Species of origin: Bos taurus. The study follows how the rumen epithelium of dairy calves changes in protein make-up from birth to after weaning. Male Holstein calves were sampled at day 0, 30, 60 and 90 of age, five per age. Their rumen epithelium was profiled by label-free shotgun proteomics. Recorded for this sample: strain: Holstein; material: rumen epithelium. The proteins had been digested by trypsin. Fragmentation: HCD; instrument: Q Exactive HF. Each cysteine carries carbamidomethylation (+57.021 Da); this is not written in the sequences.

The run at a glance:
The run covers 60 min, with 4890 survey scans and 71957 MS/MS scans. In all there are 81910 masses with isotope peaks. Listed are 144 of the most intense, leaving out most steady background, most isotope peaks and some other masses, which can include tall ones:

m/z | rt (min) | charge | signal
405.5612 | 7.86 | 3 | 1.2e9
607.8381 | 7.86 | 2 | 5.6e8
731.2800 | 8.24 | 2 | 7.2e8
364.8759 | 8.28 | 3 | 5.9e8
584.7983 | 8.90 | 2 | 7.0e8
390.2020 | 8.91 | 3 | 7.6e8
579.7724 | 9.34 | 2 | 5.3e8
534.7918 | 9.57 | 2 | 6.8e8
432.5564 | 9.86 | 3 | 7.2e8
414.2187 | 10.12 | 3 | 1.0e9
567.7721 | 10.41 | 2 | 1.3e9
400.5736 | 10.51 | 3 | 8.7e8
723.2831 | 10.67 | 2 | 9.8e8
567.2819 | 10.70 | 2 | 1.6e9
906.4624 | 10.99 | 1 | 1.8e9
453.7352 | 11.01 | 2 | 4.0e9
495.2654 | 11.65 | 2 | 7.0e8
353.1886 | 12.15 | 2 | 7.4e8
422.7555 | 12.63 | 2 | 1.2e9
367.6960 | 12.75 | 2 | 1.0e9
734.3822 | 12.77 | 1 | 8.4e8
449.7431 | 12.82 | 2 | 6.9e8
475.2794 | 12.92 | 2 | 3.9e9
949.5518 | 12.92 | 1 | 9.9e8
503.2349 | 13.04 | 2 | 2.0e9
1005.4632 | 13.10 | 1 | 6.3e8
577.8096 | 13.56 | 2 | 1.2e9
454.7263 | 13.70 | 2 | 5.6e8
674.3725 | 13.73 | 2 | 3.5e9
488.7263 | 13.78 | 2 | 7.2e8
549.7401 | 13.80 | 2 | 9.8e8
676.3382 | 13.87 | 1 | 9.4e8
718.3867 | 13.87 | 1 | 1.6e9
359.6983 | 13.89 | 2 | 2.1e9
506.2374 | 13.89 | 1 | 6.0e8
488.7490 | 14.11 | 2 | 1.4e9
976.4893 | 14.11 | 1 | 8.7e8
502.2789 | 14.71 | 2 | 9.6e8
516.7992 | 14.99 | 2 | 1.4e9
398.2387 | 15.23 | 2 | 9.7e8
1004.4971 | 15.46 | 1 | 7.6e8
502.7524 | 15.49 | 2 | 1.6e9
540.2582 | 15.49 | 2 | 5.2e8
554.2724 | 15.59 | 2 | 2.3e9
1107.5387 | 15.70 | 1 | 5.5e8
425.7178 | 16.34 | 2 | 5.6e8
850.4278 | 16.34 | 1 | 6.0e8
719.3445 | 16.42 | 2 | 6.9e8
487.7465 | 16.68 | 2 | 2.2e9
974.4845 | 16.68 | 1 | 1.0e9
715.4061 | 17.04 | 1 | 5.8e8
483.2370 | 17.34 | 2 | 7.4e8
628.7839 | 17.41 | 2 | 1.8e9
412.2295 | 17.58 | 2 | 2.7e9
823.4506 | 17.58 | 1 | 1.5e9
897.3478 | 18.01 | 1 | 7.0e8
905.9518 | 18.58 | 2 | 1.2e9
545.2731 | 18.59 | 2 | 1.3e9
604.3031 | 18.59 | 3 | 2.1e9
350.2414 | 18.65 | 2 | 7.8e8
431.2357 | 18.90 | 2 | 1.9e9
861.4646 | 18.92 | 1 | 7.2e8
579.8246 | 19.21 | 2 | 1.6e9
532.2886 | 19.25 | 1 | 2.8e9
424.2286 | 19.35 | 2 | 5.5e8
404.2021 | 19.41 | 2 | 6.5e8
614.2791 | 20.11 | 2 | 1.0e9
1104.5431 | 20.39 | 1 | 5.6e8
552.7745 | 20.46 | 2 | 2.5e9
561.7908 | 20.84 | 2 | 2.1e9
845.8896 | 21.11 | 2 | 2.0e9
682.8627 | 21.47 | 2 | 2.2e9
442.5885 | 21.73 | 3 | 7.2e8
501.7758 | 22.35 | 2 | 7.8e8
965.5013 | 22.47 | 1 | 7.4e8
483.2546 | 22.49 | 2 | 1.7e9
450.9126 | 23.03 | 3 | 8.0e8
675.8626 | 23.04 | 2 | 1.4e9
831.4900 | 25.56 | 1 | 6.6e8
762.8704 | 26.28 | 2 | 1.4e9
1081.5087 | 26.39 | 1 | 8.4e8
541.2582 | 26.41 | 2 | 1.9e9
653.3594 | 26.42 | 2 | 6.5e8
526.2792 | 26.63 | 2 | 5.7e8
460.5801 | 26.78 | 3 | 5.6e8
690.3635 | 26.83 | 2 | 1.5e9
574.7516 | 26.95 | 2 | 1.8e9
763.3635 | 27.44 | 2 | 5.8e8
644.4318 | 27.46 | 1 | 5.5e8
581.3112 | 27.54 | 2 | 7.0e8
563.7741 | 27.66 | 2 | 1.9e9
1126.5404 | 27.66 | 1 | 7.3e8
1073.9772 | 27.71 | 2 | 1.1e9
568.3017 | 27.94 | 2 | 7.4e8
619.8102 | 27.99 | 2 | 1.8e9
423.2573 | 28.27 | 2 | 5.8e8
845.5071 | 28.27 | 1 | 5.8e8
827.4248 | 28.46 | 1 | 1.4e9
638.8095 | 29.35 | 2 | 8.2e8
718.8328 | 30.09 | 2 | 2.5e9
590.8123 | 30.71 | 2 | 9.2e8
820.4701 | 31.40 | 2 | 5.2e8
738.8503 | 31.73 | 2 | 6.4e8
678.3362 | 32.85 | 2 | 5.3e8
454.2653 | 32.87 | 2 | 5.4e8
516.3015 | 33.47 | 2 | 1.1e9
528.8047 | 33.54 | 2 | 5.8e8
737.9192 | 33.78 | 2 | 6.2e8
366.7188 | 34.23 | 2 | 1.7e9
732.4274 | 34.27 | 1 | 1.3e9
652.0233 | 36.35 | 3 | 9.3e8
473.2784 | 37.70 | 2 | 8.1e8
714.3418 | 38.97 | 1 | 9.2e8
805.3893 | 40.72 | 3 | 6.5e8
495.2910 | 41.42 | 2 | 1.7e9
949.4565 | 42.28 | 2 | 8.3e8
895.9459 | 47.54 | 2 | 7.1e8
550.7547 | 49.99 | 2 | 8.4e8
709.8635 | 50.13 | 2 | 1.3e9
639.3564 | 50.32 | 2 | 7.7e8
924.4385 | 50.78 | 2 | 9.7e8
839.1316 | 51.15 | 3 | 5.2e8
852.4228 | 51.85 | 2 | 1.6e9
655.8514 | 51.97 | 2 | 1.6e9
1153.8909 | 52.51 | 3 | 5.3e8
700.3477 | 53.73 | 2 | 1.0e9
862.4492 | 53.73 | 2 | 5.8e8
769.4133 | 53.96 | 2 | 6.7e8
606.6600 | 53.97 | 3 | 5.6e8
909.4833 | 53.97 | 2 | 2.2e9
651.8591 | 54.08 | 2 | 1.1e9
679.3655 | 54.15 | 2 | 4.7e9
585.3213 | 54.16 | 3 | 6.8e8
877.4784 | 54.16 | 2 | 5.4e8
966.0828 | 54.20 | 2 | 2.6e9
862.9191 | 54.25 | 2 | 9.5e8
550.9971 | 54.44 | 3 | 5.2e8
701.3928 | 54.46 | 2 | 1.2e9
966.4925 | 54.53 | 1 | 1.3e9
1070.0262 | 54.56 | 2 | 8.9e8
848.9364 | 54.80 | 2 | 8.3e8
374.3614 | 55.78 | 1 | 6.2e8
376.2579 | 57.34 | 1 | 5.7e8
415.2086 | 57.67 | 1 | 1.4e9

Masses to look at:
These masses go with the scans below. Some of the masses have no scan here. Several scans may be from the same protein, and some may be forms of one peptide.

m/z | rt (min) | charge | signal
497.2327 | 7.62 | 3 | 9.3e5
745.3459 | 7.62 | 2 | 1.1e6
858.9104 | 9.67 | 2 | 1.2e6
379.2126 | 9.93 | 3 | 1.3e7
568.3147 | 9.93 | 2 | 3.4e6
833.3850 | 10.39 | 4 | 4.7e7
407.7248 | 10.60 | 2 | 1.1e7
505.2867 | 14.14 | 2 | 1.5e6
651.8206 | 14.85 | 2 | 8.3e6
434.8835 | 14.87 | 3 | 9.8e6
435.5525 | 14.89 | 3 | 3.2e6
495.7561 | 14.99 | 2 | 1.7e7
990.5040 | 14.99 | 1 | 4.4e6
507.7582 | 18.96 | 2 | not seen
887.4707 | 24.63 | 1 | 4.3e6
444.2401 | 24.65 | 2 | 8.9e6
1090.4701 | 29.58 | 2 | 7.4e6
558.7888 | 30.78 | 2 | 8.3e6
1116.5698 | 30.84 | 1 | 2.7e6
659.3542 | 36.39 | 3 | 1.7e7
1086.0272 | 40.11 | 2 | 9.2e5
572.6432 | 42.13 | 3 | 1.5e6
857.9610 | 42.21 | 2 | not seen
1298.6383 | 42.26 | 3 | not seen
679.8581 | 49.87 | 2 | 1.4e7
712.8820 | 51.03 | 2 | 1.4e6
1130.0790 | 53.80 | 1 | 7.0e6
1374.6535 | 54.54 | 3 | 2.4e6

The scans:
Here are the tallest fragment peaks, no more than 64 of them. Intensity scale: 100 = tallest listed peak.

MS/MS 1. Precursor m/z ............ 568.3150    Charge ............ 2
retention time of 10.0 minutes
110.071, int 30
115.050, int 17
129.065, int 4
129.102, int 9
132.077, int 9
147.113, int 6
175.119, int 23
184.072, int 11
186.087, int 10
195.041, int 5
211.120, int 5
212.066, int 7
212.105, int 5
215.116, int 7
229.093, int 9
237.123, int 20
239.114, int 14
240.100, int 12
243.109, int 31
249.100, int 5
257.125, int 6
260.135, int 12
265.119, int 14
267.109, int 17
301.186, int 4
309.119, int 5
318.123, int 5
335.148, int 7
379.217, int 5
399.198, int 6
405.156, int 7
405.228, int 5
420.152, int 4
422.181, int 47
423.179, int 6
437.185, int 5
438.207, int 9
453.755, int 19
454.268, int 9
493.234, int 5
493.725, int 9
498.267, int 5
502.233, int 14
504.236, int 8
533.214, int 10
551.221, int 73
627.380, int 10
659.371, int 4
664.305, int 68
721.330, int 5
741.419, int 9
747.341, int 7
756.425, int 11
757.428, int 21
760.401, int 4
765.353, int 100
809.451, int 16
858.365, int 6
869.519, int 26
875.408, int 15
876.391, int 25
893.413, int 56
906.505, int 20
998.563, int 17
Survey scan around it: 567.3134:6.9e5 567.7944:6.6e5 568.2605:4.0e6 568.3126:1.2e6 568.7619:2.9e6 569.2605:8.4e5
Interpreted peaks:
- y1 +R, 175.119
- y5, 627.380
- y6 +N, 741.419
- y7 +K, 869.519
- y8 +E, 998.563
- b2 +HE, 267.109
- b2-H2O, 249.100
- a2, 239.114
- immonium H, 110.071
Rank 1: HEKNPELLR [0.98]
Protein: Envoplakin (EVPL, E1B9N6)
Likely also present: GGQQTLESCR (2+, m/z 568.26): b2 115.050, b3 243.109, y2 335.148, y3 422.181, y4 551.221, y5 664.305, y6 765.353, y7 893.413

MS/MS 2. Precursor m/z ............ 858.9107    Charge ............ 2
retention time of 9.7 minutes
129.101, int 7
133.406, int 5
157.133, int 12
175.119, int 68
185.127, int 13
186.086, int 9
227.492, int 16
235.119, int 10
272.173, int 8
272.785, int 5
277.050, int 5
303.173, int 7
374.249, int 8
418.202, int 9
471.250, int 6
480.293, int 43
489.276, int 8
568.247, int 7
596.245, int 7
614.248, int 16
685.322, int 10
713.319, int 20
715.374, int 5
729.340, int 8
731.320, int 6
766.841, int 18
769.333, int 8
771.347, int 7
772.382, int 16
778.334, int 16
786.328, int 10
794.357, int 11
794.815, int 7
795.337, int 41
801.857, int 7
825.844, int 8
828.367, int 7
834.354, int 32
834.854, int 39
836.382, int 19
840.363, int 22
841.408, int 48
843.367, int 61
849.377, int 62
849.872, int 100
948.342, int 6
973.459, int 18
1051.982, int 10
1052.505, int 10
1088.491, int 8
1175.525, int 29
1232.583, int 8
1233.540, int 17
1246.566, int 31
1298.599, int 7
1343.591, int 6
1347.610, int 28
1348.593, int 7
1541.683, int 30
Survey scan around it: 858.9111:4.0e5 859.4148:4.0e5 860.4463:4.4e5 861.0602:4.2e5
Interpreted peaks:
- y1 +R, 175.119
- y3 +AK, 374.249
- y4 +D, 489.276
- y6 +PE, 715.374
- y7 +G, 772.382
- y9 +NS, 973.459
- y10 +D, 1088.491
- y11 +S, 1175.525
- y12 +A, 1246.566
- y13 +T, 1347.610
- y15^2+ +GQ, 766.841
- b2 +AL, 185.127
- b5 +GQT, 471.250
- b14, 1343.591
- y8-H2O, 841.408
- y14-H2O^2+, 729.340
- a2, 157.133
Rank 1: ALGQTASDNSGPEDAKR [0.99]
Protein: Uncharacterized protein (LOC515570, F1MF76)

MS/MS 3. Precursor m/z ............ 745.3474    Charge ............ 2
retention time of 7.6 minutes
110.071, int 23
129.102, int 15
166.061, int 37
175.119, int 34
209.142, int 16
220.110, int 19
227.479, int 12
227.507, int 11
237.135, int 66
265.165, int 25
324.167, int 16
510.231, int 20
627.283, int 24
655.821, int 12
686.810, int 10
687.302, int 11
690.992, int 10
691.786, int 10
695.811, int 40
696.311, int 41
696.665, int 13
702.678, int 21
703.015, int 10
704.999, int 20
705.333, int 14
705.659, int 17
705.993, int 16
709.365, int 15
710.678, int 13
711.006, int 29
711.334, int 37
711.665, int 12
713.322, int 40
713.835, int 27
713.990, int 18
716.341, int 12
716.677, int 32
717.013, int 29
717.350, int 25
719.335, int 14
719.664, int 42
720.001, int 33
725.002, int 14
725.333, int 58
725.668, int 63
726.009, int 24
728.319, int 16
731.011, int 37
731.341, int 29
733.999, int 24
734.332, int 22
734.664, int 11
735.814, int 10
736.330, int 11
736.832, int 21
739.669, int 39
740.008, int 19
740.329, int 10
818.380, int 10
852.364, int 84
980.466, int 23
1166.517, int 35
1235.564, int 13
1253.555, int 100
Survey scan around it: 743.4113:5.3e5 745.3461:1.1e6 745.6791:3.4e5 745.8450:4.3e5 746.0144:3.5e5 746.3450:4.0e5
Interpreted peaks:
- y1 +R, 175.119
- y6, 852.364
- y7 +K, 980.466
- y9 +GE, 1166.517
- y10 +S, 1253.555
- y10^2+, 627.283
- y11^2+ +H, 695.811
- b2 +VH, 237.135
- b3 +S, 324.167
- b5 +GE, 510.231
- y11-H2O^2+, 686.810
- y11-NH3^2+, 687.302
- a2, 209.142
- p-NH3^2+, 736.832
- immonium H, 110.071
- y11^2+ M+1, 696.311
Rank 1: VHSGEKPYQCER [0.99]
Protein: Zinc finger protein 740 (A0AAA9SEK0)

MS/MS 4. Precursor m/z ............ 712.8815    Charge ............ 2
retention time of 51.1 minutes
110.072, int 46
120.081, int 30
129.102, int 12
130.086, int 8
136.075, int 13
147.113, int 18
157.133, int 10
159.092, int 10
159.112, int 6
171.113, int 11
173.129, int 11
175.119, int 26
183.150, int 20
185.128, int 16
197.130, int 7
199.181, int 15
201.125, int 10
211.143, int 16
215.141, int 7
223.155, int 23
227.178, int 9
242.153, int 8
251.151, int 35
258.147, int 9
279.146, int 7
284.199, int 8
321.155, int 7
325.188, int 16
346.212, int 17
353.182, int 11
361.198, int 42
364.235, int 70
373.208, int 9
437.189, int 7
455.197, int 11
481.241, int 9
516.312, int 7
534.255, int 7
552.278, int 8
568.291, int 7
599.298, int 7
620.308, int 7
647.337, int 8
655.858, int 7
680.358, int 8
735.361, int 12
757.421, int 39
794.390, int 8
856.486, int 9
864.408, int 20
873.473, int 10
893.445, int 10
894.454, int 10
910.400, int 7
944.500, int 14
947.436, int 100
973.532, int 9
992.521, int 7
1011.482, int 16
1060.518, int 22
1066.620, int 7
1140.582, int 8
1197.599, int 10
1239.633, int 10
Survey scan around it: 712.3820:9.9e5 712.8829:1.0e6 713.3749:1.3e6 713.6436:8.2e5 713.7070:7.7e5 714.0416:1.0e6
Interpreted peaks:
- y1 +K, 147.113
- y3 +AQ, 346.212
- y5 +AV, 516.312
- y8 +DLE, 873.473
- y9 +A, 944.500
- b4, 353.182
- b5 +Q, 481.241
- b6 +A, 552.278
- y1-H2O, 129.102
- y1-NH3, 130.086
- y2-NH3, 258.147
- a4, 325.188
Rank 1: [Gln->pyro-Glu]-QAGLQADLEAVAQK [0.80]; alternatively ILHLPTSWDWR with an M+1 precursor [0.05]; alternatively something unlisted [0.15]
Protein: Envoplakin (EVPL, E1B9N6), if the peptide is right

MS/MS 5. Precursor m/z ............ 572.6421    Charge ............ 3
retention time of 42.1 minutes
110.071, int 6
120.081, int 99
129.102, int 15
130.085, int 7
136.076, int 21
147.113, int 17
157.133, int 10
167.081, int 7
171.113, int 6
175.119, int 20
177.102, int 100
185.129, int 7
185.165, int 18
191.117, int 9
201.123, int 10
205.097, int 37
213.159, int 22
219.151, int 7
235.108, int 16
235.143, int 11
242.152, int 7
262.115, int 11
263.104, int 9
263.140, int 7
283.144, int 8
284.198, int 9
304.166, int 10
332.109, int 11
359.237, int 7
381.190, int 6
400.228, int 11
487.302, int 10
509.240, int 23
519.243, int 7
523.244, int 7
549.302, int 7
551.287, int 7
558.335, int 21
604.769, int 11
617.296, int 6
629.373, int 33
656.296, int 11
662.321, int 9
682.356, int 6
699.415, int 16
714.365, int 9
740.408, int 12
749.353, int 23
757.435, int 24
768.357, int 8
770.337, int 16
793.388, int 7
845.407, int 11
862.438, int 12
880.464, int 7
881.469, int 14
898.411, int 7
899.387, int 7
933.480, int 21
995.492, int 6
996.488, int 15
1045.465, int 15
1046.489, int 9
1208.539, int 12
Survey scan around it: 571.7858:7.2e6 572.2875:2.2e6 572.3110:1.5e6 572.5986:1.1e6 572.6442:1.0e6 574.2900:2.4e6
Interpreted peaks:
- y1 +R, 175.119
- y3 +AL, 359.237
- y4 +Q, 487.302
- y5 +A, 558.335
- y6 +A, 629.373
- y7 +Q, 757.435
- b6, 714.365
- b7 +M, 845.407
- y7-NH3, 740.408
- a2, 201.123
Rank 1: VEKDLEMLQAAQALR with an M+1 precursor [0.99]
Protein: Envoplakin (EVPL, E1B9N6)

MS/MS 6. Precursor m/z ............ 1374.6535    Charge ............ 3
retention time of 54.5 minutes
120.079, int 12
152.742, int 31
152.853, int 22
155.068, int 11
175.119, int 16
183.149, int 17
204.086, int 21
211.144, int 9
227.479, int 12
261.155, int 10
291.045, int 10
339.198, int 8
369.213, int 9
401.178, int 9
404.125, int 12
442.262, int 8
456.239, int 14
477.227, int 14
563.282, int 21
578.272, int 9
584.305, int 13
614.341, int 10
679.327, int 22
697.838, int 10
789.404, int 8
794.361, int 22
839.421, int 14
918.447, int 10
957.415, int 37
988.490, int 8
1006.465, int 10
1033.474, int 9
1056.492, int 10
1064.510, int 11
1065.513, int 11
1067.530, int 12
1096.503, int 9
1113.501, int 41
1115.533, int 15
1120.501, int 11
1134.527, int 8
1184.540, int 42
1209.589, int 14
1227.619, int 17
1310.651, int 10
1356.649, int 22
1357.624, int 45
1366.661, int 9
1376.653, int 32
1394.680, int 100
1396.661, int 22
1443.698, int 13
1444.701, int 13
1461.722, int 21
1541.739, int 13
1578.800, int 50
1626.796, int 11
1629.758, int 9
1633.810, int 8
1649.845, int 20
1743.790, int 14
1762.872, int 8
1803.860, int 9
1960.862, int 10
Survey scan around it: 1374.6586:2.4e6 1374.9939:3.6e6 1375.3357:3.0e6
Interpreted peaks:
- y2 +NK, 261.155
- y4 +TD, 477.227
- y5 +T, 578.272
- y6 +T, 679.327
- y7 +D, 794.361
- y8 +Y, 957.415
- y9 +V, 1056.492
- y10 +G, 1113.501
- y11 +A, 1184.540
- y13 +PI, 1394.680
- y13^2+, 697.838
- y14 +F, 1541.739
- y16 +DS, 1743.790
- y20^2+, 1065.513
- b4, 369.213
- b5 +S, 456.239
- b9, 839.421
- b13, 1227.619
- b15 +FS, 1461.722
- y13-H2O, 1376.653
- b13-H2O, 1209.589
- b15-H2O, 1443.698
- b15-NH3, 1444.701
- internal PL-CO, 183.149
- internal PL, 211.144
- immonium F, 120.079
Rank 1: SPLASPASQSTSLFSPSFSLGLSEDSFPIAGVYDTTTDNK [0.90]
Protein: Envoplakin (EVPL, E1B9N6)

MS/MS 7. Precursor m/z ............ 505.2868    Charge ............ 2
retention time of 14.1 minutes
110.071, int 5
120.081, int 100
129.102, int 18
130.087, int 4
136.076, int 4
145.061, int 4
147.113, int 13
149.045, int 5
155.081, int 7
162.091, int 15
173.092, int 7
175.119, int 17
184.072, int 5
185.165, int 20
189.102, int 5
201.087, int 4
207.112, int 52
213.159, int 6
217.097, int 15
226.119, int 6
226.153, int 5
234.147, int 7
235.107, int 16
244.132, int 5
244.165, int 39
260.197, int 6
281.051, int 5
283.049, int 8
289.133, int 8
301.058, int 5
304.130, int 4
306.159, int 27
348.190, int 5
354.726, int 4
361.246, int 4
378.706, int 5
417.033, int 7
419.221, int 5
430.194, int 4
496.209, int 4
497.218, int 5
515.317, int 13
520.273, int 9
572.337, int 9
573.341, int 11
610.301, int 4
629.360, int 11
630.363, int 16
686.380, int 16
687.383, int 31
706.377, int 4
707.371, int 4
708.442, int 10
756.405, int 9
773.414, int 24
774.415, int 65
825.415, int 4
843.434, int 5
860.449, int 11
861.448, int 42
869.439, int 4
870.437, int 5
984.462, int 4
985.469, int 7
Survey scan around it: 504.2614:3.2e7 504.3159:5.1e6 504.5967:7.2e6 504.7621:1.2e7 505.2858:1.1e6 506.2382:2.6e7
Interpreted peaks:
- y1 +K, 147.113
- y3 +LT, 361.246
- y6 +PHL, 708.442
- y6^2+, 354.726
- b2 +AT, 173.092
- y1-H2O, 129.102
- y1-NH3, 130.087
- b2-H2O, 155.081
- immonium H, 110.071
Rank 1: ATEPHLLTK [0.90]
Protein: Envoplakin (EVPL, E1B9N6)
Likely also present: IVADKDYSVTANSK (3+, m/z 504.26): b2 213.159, y2 234.147, y3 348.190, y5 520.273, y7 706.377, y8 869.439, y9 984.462

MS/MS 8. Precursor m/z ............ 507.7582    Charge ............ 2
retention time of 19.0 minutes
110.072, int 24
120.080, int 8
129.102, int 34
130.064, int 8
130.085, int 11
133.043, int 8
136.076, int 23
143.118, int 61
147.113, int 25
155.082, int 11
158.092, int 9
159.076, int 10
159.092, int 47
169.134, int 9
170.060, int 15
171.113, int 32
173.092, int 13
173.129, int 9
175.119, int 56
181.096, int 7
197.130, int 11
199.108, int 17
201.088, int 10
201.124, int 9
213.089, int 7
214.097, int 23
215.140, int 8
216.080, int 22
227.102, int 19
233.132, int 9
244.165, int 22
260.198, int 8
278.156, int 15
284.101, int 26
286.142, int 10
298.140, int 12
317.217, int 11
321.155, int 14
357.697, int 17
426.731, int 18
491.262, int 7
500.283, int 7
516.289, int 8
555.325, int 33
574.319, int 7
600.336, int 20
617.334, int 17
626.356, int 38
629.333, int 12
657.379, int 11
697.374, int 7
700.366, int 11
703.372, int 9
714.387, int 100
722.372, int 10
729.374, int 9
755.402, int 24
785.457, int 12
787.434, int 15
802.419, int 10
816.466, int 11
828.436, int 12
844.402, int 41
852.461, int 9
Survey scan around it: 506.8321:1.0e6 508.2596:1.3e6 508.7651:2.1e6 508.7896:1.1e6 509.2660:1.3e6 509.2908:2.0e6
Interpreted peaks:
- y1 +K, 147.113
- y2 +L, 260.198
- y3 +G, 317.217
- y6 +GPE, 600.336
- y7 +E, 729.374
- y8 +D, 844.402
- b2 +GI, 171.113
- b3 +D, 286.142
- y1-H2O, 129.102
- y1-NH3, 130.085
- a2, 143.118
Rank 1: GIDEGPEGLK [0.99]
Protein: Glycerol-3-phosphate dehydrogenase [NAD(+)] (GPD1L, A6QQR7)

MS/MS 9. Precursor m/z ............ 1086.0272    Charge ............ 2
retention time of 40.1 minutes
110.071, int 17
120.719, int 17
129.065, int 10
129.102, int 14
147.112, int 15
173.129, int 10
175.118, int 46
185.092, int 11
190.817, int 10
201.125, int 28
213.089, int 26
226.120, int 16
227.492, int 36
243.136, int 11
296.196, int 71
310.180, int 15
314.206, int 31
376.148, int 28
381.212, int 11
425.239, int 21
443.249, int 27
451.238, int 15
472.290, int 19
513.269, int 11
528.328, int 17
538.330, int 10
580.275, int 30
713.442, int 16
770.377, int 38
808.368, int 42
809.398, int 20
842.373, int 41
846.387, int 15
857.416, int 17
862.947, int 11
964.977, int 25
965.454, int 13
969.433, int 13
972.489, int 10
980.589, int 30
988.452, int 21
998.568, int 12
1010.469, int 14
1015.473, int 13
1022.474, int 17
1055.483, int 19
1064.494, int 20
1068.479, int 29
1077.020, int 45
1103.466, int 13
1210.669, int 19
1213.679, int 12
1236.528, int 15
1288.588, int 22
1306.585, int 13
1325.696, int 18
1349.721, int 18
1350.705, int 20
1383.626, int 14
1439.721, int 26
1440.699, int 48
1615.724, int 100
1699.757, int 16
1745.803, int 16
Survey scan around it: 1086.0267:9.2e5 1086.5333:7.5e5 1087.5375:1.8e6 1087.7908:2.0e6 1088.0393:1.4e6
Interpreted peaks:
- y1 +K, 147.112
- y2 +Y, 310.180
- y3 +A, 381.212
- y6 +PYE, 770.377
- y7 +S, 857.416
- y8 +M, 988.452
- y9 +D, 1103.466
- y11 +GK, 1288.588
- y14 +PET, 1615.724
- y14^2+, 808.368
- b2 +IS, 201.125
- b3 +I, 314.206
- y1-H2O, 129.102
- b3-H2O, 296.196
- b5-H2O, 538.330
- a2, 173.129
- p-H2O^2+, 1077.020
- internal SILE, 443.249
- internal PETGK, 513.269
Rank 1: ISILEPETGKDMSPYEAYK [0.95]
Protein: Envoplakin (EVPL, E1B9N6)

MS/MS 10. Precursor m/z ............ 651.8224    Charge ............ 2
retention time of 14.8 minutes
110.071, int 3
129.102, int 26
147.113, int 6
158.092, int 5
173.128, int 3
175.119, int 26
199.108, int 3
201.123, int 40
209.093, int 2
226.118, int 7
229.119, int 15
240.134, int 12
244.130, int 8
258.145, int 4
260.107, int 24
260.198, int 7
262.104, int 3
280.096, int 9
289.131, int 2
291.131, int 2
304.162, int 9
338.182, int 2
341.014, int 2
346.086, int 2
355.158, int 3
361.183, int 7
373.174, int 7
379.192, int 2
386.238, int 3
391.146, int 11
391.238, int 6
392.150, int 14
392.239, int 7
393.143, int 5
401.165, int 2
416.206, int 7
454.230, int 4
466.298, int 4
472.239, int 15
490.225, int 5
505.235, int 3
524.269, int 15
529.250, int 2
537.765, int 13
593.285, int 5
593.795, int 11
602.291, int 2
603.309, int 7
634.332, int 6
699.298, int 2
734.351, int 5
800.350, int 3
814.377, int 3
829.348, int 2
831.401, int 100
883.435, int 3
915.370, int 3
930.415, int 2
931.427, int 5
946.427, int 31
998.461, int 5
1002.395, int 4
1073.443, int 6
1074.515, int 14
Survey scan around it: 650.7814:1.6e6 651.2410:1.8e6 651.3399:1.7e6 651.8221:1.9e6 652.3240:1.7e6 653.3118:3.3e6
Interpreted peaks:
- y1 +R, 175.119
- y2 +E, 304.162
- y3 +G, 361.183
- y4 +E, 490.225
- y5 +L, 603.309
- y6 +M, 734.351
- y7 +P, 831.401
- y7^2+, 416.206
- y8 +D, 946.427
- y9 +K, 1074.515
- y9^2+, 537.765
- y10^2+ +E, 602.291
- b2 +VE, 229.119
- b4 +KD, 472.239
- y1-NH3, 158.092
- y7-NH3, 814.377
- y9-NH3^2+, 529.250
- y10-H2O^2+, 593.285
- b4-H2O, 454.230
- a2, 201.123
- internal EK-H2O, 240.134
- internal KD, 244.130
- internal EK, 258.145
- internal EKD-H2O, 355.158
- internal EKD, 373.174
Rank 1: VEKDPMLEGER [0.99]
Protein: Envoplakin (EVPL, E1B9N6)

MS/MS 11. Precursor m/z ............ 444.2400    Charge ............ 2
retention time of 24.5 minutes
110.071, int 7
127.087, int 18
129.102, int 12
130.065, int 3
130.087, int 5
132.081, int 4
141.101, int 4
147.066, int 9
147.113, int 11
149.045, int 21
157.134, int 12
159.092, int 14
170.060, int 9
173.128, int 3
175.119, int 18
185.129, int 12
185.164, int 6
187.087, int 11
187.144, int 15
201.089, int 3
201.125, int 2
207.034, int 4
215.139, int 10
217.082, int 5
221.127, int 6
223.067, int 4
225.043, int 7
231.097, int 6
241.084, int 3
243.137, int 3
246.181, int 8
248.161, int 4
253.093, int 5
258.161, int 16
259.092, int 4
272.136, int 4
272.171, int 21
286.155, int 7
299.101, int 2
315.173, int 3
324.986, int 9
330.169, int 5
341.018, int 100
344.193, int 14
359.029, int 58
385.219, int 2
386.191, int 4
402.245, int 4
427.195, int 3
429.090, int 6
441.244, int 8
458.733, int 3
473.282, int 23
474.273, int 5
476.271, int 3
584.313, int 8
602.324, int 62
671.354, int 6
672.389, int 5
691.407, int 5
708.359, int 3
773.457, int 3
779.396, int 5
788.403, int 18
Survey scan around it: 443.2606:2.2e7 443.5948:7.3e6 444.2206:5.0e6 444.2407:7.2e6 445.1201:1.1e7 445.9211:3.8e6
Interpreted peaks:
- y1 +R, 175.119
- y3 +LN, 402.245
- y4 +A, 473.282
- y5 +E, 602.324
- y6 +W, 788.403
- b2 +VW, 286.155
- y2-NH3, 272.136
- y3-NH3, 385.219
- y5-H2O, 584.313
- y6-NH3^2+, 386.191
- a2, 258.161
- immonium W, 159.092
Rank 1: VWEALNR [0.99]
Protein: Envoplakin (EVPL, E1B9N6)

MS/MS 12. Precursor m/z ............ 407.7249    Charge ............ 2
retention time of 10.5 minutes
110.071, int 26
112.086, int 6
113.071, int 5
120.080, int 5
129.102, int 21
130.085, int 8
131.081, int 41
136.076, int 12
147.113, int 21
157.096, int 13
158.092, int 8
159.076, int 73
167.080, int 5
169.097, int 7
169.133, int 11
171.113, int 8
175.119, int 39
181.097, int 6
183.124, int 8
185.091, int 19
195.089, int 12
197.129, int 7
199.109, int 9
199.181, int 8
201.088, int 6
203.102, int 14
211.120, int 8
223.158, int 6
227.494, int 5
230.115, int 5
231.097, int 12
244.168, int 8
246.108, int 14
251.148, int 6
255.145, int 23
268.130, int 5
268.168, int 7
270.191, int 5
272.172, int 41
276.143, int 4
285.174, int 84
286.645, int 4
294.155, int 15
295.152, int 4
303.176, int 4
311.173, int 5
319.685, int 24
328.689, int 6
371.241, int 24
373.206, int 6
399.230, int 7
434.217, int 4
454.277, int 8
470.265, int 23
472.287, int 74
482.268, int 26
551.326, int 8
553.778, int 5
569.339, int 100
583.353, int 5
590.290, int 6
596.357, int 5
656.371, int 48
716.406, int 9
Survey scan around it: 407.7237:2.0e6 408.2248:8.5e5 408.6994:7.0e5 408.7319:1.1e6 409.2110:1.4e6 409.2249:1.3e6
Interpreted peaks:
- y1 +R, 175.119
- y2 +P, 272.172
- y3 +V, 371.241
- y4 +T, 472.287
- y5 +P, 569.339
- y5^2+, 285.174
- y6 +S, 656.371
- y6^2+, 328.689
- b2 +SA, 159.076
- b3 +S, 246.108
- y1-NH3, 158.092
- y2-NH3, 255.145
- y4-H2O, 454.277
- y5-H2O, 551.326
- y6-H2O^2+, 319.685
- a2, 131.081
- internal SP-CO, 157.096
- internal SP-H2O, 167.080
- internal VP-CO, 169.133
- internal PT-CO, 171.113
- internal PT-H2O, 181.097
- internal SP, 185.091
- internal VP, 197.129
- internal PT, 199.109
- immonium R-NH3, 112.086
Rank 1: SASPTVPR [0.99]
Protein: Envoplakin (EVPL, E1B9N6)

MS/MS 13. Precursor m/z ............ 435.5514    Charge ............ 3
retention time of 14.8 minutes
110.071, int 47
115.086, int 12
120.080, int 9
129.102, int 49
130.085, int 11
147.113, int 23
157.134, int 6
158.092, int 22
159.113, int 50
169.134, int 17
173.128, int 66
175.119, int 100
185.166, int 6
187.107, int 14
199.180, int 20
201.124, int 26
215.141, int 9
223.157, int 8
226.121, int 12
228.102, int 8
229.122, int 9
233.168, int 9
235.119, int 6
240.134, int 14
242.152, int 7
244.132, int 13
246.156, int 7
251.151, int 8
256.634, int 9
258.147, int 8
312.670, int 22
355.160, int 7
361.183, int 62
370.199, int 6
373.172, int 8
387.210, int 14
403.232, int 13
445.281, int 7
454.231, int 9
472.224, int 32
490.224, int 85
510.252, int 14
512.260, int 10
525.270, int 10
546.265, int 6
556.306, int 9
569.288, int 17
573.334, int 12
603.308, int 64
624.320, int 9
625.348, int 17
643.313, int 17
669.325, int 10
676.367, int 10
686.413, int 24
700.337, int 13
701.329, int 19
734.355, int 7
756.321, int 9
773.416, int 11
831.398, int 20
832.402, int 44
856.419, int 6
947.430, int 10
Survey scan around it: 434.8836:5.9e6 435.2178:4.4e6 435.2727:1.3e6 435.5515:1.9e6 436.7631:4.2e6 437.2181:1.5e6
Interpreted peaks:
- y1 +R, 175.119
- y3 +GE, 361.183
- y4 +E, 490.224
- y5 +L, 603.308
- y6 +M, 734.355
- y7 +P, 831.398
- b2 +VE, 229.122
- b5 +KDP, 569.288
- b6 +M, 700.337
- y1-NH3, 158.092
- y4-H2O, 472.224
- b4-H2O, 454.231
- a2, 201.124
- internal EKD-H2O, 355.160
- internal EKD, 373.172
- y7 M+1, 832.402
Rank 1: VEKDPMLEGER with an M+2 precursor [0.99]
Protein: Envoplakin (EVPL, E1B9N6)

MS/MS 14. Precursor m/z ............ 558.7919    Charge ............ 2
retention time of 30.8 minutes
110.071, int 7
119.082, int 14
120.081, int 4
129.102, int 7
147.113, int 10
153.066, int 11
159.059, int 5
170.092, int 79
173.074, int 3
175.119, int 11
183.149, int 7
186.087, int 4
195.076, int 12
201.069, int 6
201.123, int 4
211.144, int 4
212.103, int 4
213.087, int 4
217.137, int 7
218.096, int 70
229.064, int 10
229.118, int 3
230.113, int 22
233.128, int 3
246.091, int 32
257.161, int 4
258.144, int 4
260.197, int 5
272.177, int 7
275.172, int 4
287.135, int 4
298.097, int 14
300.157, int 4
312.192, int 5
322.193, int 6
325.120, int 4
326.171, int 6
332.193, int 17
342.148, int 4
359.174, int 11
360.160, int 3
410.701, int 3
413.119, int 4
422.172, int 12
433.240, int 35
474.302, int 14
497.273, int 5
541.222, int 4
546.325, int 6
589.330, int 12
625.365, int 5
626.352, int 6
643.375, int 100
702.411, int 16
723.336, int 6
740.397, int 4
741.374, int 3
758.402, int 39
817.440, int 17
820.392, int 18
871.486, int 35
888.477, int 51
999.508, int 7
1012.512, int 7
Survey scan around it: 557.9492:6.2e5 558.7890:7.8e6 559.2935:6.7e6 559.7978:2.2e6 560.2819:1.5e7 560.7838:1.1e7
Interpreted peaks:
- y1 +K, 147.113
- y2 +Q, 275.172
- y3 +G, 332.193
- y4 +T, 433.240
- y5 +I, 546.325
- y6 +P, 643.375
- y6^2+, 322.193
- y7 +D, 758.402
- y8 +L, 871.486
- b2 +NM, 246.091
- b3 +L, 359.174
- y1-H2O, 129.102
- y2-H2O, 257.161
- y2-NH3, 258.144
- y6-H2O, 625.365
- y6-NH3, 626.352
- y7-H2O, 740.397
- y7-NH3, 741.374
- b2-NH3, 229.064
- b3-NH3, 342.148
- a2, 218.096
- internal PI-CO, 183.149
- internal GQ, 186.087
- internal LD-CO, 201.123
- internal PI, 211.144
- internal DP, 213.087
- internal LD, 229.118
- internal TGQ, 287.135
- internal PIT, 312.192
- internal LDP, 326.171
- internal MLD, 360.160
- internal PITGQ, 497.273
Rank 1: NMLDPITGQK [0.99]
Protein: Envoplakin (EVPL, E1B9N6)

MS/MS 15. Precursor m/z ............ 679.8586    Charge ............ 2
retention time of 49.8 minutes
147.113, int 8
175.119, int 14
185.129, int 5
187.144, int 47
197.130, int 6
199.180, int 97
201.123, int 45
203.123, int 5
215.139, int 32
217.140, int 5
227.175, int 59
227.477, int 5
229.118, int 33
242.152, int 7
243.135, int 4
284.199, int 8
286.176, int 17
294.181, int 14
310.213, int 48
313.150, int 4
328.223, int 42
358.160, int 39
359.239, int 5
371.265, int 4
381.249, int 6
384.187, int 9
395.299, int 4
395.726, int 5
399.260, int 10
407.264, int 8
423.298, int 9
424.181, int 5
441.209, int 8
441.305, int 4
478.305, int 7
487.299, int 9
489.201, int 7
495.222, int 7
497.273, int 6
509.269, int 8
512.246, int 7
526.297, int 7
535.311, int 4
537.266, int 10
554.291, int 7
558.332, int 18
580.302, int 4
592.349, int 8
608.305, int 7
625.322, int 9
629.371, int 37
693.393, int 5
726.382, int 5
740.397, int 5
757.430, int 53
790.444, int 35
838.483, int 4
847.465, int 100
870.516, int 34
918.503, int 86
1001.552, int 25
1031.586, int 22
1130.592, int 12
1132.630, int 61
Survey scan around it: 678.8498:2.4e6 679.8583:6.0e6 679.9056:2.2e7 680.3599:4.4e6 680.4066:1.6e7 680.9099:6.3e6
Interpreted peaks:
- y1 +R, 175.119
- y3 +AL, 359.239
- y4 +Q, 487.299
- y5 +A, 558.332
- y6 +A, 629.371
- y7 +Q, 757.430
- y8 +L, 870.516
- y9 +M, 1001.552
- y10 +E, 1130.592
- b2 +DL, 229.118
- b3 +E, 358.160
- b4 +M, 489.201
- y7-NH3, 740.397
- a2, 201.123
Rank 1: DLEMLQAAQALR [0.99]
Protein: Envoplakin (EVPL, E1B9N6)
Likely also present: IITLAGPTNAIFK (2+, m/z 679.90): y1 147.113, b2 227.175, y2 294.181, b3 328.223, y3 407.264, b4 441.305, y6 693.393, y7 790.444, y8 847.465, y9 918.503, y10 1031.586, y11 1132.630

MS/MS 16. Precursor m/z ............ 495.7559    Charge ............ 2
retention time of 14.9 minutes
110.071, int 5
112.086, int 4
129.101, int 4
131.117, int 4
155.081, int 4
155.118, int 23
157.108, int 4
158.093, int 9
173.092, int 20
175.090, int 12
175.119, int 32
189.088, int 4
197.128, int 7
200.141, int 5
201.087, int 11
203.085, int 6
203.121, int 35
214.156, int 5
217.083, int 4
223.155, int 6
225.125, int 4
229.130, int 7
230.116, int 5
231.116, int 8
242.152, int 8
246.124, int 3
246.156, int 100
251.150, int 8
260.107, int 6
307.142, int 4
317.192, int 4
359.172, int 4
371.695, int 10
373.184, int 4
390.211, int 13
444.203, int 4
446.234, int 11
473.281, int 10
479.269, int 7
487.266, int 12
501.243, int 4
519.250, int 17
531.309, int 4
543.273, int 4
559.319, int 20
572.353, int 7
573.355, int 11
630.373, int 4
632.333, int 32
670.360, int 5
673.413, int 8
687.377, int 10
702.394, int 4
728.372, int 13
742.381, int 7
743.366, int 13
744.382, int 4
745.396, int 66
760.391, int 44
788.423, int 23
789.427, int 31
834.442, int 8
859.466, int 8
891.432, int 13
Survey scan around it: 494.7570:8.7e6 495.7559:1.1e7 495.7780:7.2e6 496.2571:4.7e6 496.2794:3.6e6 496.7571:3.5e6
Interpreted peaks:
- y1 +R, 175.119
- y3 +SQ, 390.211
- y4 +E, 519.250
- y5 +L, 632.333
- y6 +Q, 760.391
- y7 +M, 891.432
- b2 +VM, 231.116
- b3 +Q, 359.172
- y1-H2O, 157.108
- y1-NH3, 158.093
- y3-NH3, 373.184
- y4-H2O, 501.243
- y6-H2O, 742.381
- y6-NH3, 743.366
- y6-H2O^2+, 371.695
- a2, 203.121
- immonium R-NH3, 112.086
Rank 1: VMQLESQR [0.99]
Protein: Envoplakin (EVPL, E1B9N6)
Likely also present: RFQVVDAR (2+, m/z 495.78): y2 246.156, y5 559.319, b5 630.373, y6 687.377, b6 745.396, y7 834.442

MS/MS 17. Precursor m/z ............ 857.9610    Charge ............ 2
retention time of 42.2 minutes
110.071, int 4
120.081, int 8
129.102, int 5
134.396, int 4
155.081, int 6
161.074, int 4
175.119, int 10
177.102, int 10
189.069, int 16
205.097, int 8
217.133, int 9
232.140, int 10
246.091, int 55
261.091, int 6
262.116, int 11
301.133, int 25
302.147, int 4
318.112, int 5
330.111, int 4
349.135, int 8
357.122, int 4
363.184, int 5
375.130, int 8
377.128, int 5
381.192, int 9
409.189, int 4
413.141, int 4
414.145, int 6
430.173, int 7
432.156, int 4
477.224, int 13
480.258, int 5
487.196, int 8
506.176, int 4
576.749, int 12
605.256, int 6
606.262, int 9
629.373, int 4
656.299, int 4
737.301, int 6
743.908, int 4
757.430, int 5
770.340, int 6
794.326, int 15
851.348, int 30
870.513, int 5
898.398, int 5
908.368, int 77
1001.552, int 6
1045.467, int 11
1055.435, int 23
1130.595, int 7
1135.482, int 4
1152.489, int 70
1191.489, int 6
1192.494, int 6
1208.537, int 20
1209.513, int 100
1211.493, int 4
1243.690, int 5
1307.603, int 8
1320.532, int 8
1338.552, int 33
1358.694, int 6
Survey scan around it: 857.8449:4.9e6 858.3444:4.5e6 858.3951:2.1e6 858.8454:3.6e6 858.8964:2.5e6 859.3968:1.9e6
Against scan 15, the neutral mass is about 356.20 Da heavier. Recurring here: scan 15's y1, y6, y7, y8, y9 and y10.
Interpreted peaks:
- y1 +R, 175.119
- y6, 629.373
- y7 +Q, 757.430
- y8 +L, 870.513
- y9 +M, 1001.552
- y10 +E, 1130.595
- y11 +L, 1243.690
- y12 +D, 1358.694
- y13^2+ +K, 743.908
Rank 1: VEKDLEMLQAAQALR [0.90]
Protein: Envoplakin (EVPL, E1B9N6)
Likely also present: GFGFVYFQNHDAADK (2+, m/z 858.40): b2 205.097, b3 262.116, b4 409.189, y6 656.299, y7 770.340, y8 898.398, y9 1045.467, y10 1208.537, y11 1307.603

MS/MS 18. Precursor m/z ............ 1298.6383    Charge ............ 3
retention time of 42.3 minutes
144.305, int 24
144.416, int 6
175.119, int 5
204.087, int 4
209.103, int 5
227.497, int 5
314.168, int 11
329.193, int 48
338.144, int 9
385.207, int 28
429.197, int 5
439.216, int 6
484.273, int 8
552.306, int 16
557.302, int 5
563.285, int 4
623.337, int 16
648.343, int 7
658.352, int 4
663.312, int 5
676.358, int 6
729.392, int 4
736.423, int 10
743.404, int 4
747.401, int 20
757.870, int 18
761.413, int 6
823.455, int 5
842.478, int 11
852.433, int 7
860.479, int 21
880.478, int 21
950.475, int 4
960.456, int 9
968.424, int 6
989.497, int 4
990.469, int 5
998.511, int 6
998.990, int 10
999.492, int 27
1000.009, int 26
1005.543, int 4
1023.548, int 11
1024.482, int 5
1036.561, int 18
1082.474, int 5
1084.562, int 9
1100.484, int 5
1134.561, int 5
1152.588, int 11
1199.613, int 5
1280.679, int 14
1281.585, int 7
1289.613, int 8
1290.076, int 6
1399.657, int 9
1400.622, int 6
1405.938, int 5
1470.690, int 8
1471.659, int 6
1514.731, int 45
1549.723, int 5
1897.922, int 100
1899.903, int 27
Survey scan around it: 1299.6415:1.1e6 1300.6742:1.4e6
Interpreted peaks: none
Rank 1: no confident match

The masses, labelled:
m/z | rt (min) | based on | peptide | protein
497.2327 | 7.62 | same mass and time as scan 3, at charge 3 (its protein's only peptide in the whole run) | VHSGEKPYQCER | Zinc finger protein 740 (A0AAA9SEK0) (rests on one peptide)
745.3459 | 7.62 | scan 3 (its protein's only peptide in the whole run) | VHSGEKPYQCER | Zinc finger protein 740 (A0AAA9SEK0) (rests on one peptide)
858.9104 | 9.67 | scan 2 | ALGQTASDNSGPEDAKR | Uncharacterized protein (F1MF76)
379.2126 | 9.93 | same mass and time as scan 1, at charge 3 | HEKNPELLR | EVPL
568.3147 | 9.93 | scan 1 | HEKNPELLR | EVPL
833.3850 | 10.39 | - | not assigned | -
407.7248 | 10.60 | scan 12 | SASPTVPR | EVPL
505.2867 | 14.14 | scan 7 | ATEPHLLTK | EVPL
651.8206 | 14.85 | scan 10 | VEKDPMLEGER | EVPL
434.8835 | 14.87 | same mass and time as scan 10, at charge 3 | VEKDPMLEGER | EVPL
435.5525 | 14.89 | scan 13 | VEKDPMLEGER with an M+2 precursor | EVPL
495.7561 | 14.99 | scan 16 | VMQLESQR | EVPL
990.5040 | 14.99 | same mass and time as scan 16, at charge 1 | VMQLESQR | EVPL
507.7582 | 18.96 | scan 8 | GIDEGPEGLK | GPD1L
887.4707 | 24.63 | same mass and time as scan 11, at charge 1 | VWEALNR | EVPL
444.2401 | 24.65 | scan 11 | VWEALNR | EVPL
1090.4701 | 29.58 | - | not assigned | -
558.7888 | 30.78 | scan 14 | NMLDPITGQK | EVPL
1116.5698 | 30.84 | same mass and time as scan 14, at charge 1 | NMLDPITGQK | EVPL
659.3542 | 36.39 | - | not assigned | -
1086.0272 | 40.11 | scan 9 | ISILEPETGKDMSPYEAYK | EVPL
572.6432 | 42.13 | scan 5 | VEKDLEMLQAAQALR with an M+1 precursor | EVPL
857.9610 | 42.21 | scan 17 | VEKDLEMLQAAQALR | EVPL
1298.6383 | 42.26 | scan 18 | not assigned | -
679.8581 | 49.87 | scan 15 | DLEMLQAAQALR | EVPL
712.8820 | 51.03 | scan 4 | [Gln->pyro-Glu]-QAGLQADLEAVAQK (uncertain) | EVPL, if the peptide is right
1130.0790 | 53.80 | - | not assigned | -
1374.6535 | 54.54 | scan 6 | SPLASPASQSTSLFSPSFSLGLSEDSFPIAGVYDTTTDNK | EVPL

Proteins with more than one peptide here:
- Scans 1, 5, 6, 7, 9, 10, 11, 12, 13, 14, 15, 16 and 17: 11 peptides of Envoplakin (EVPL, E1B9N6). These scans cover residues 994-1001, 1003-1011, 1076-1090, 1254-1262, 1510-1520, 1523-1529, 1670-1688, 1783-1822, 1832-1841 and 2007-2014 of its 2017 residues. Scan 4 may belong here too.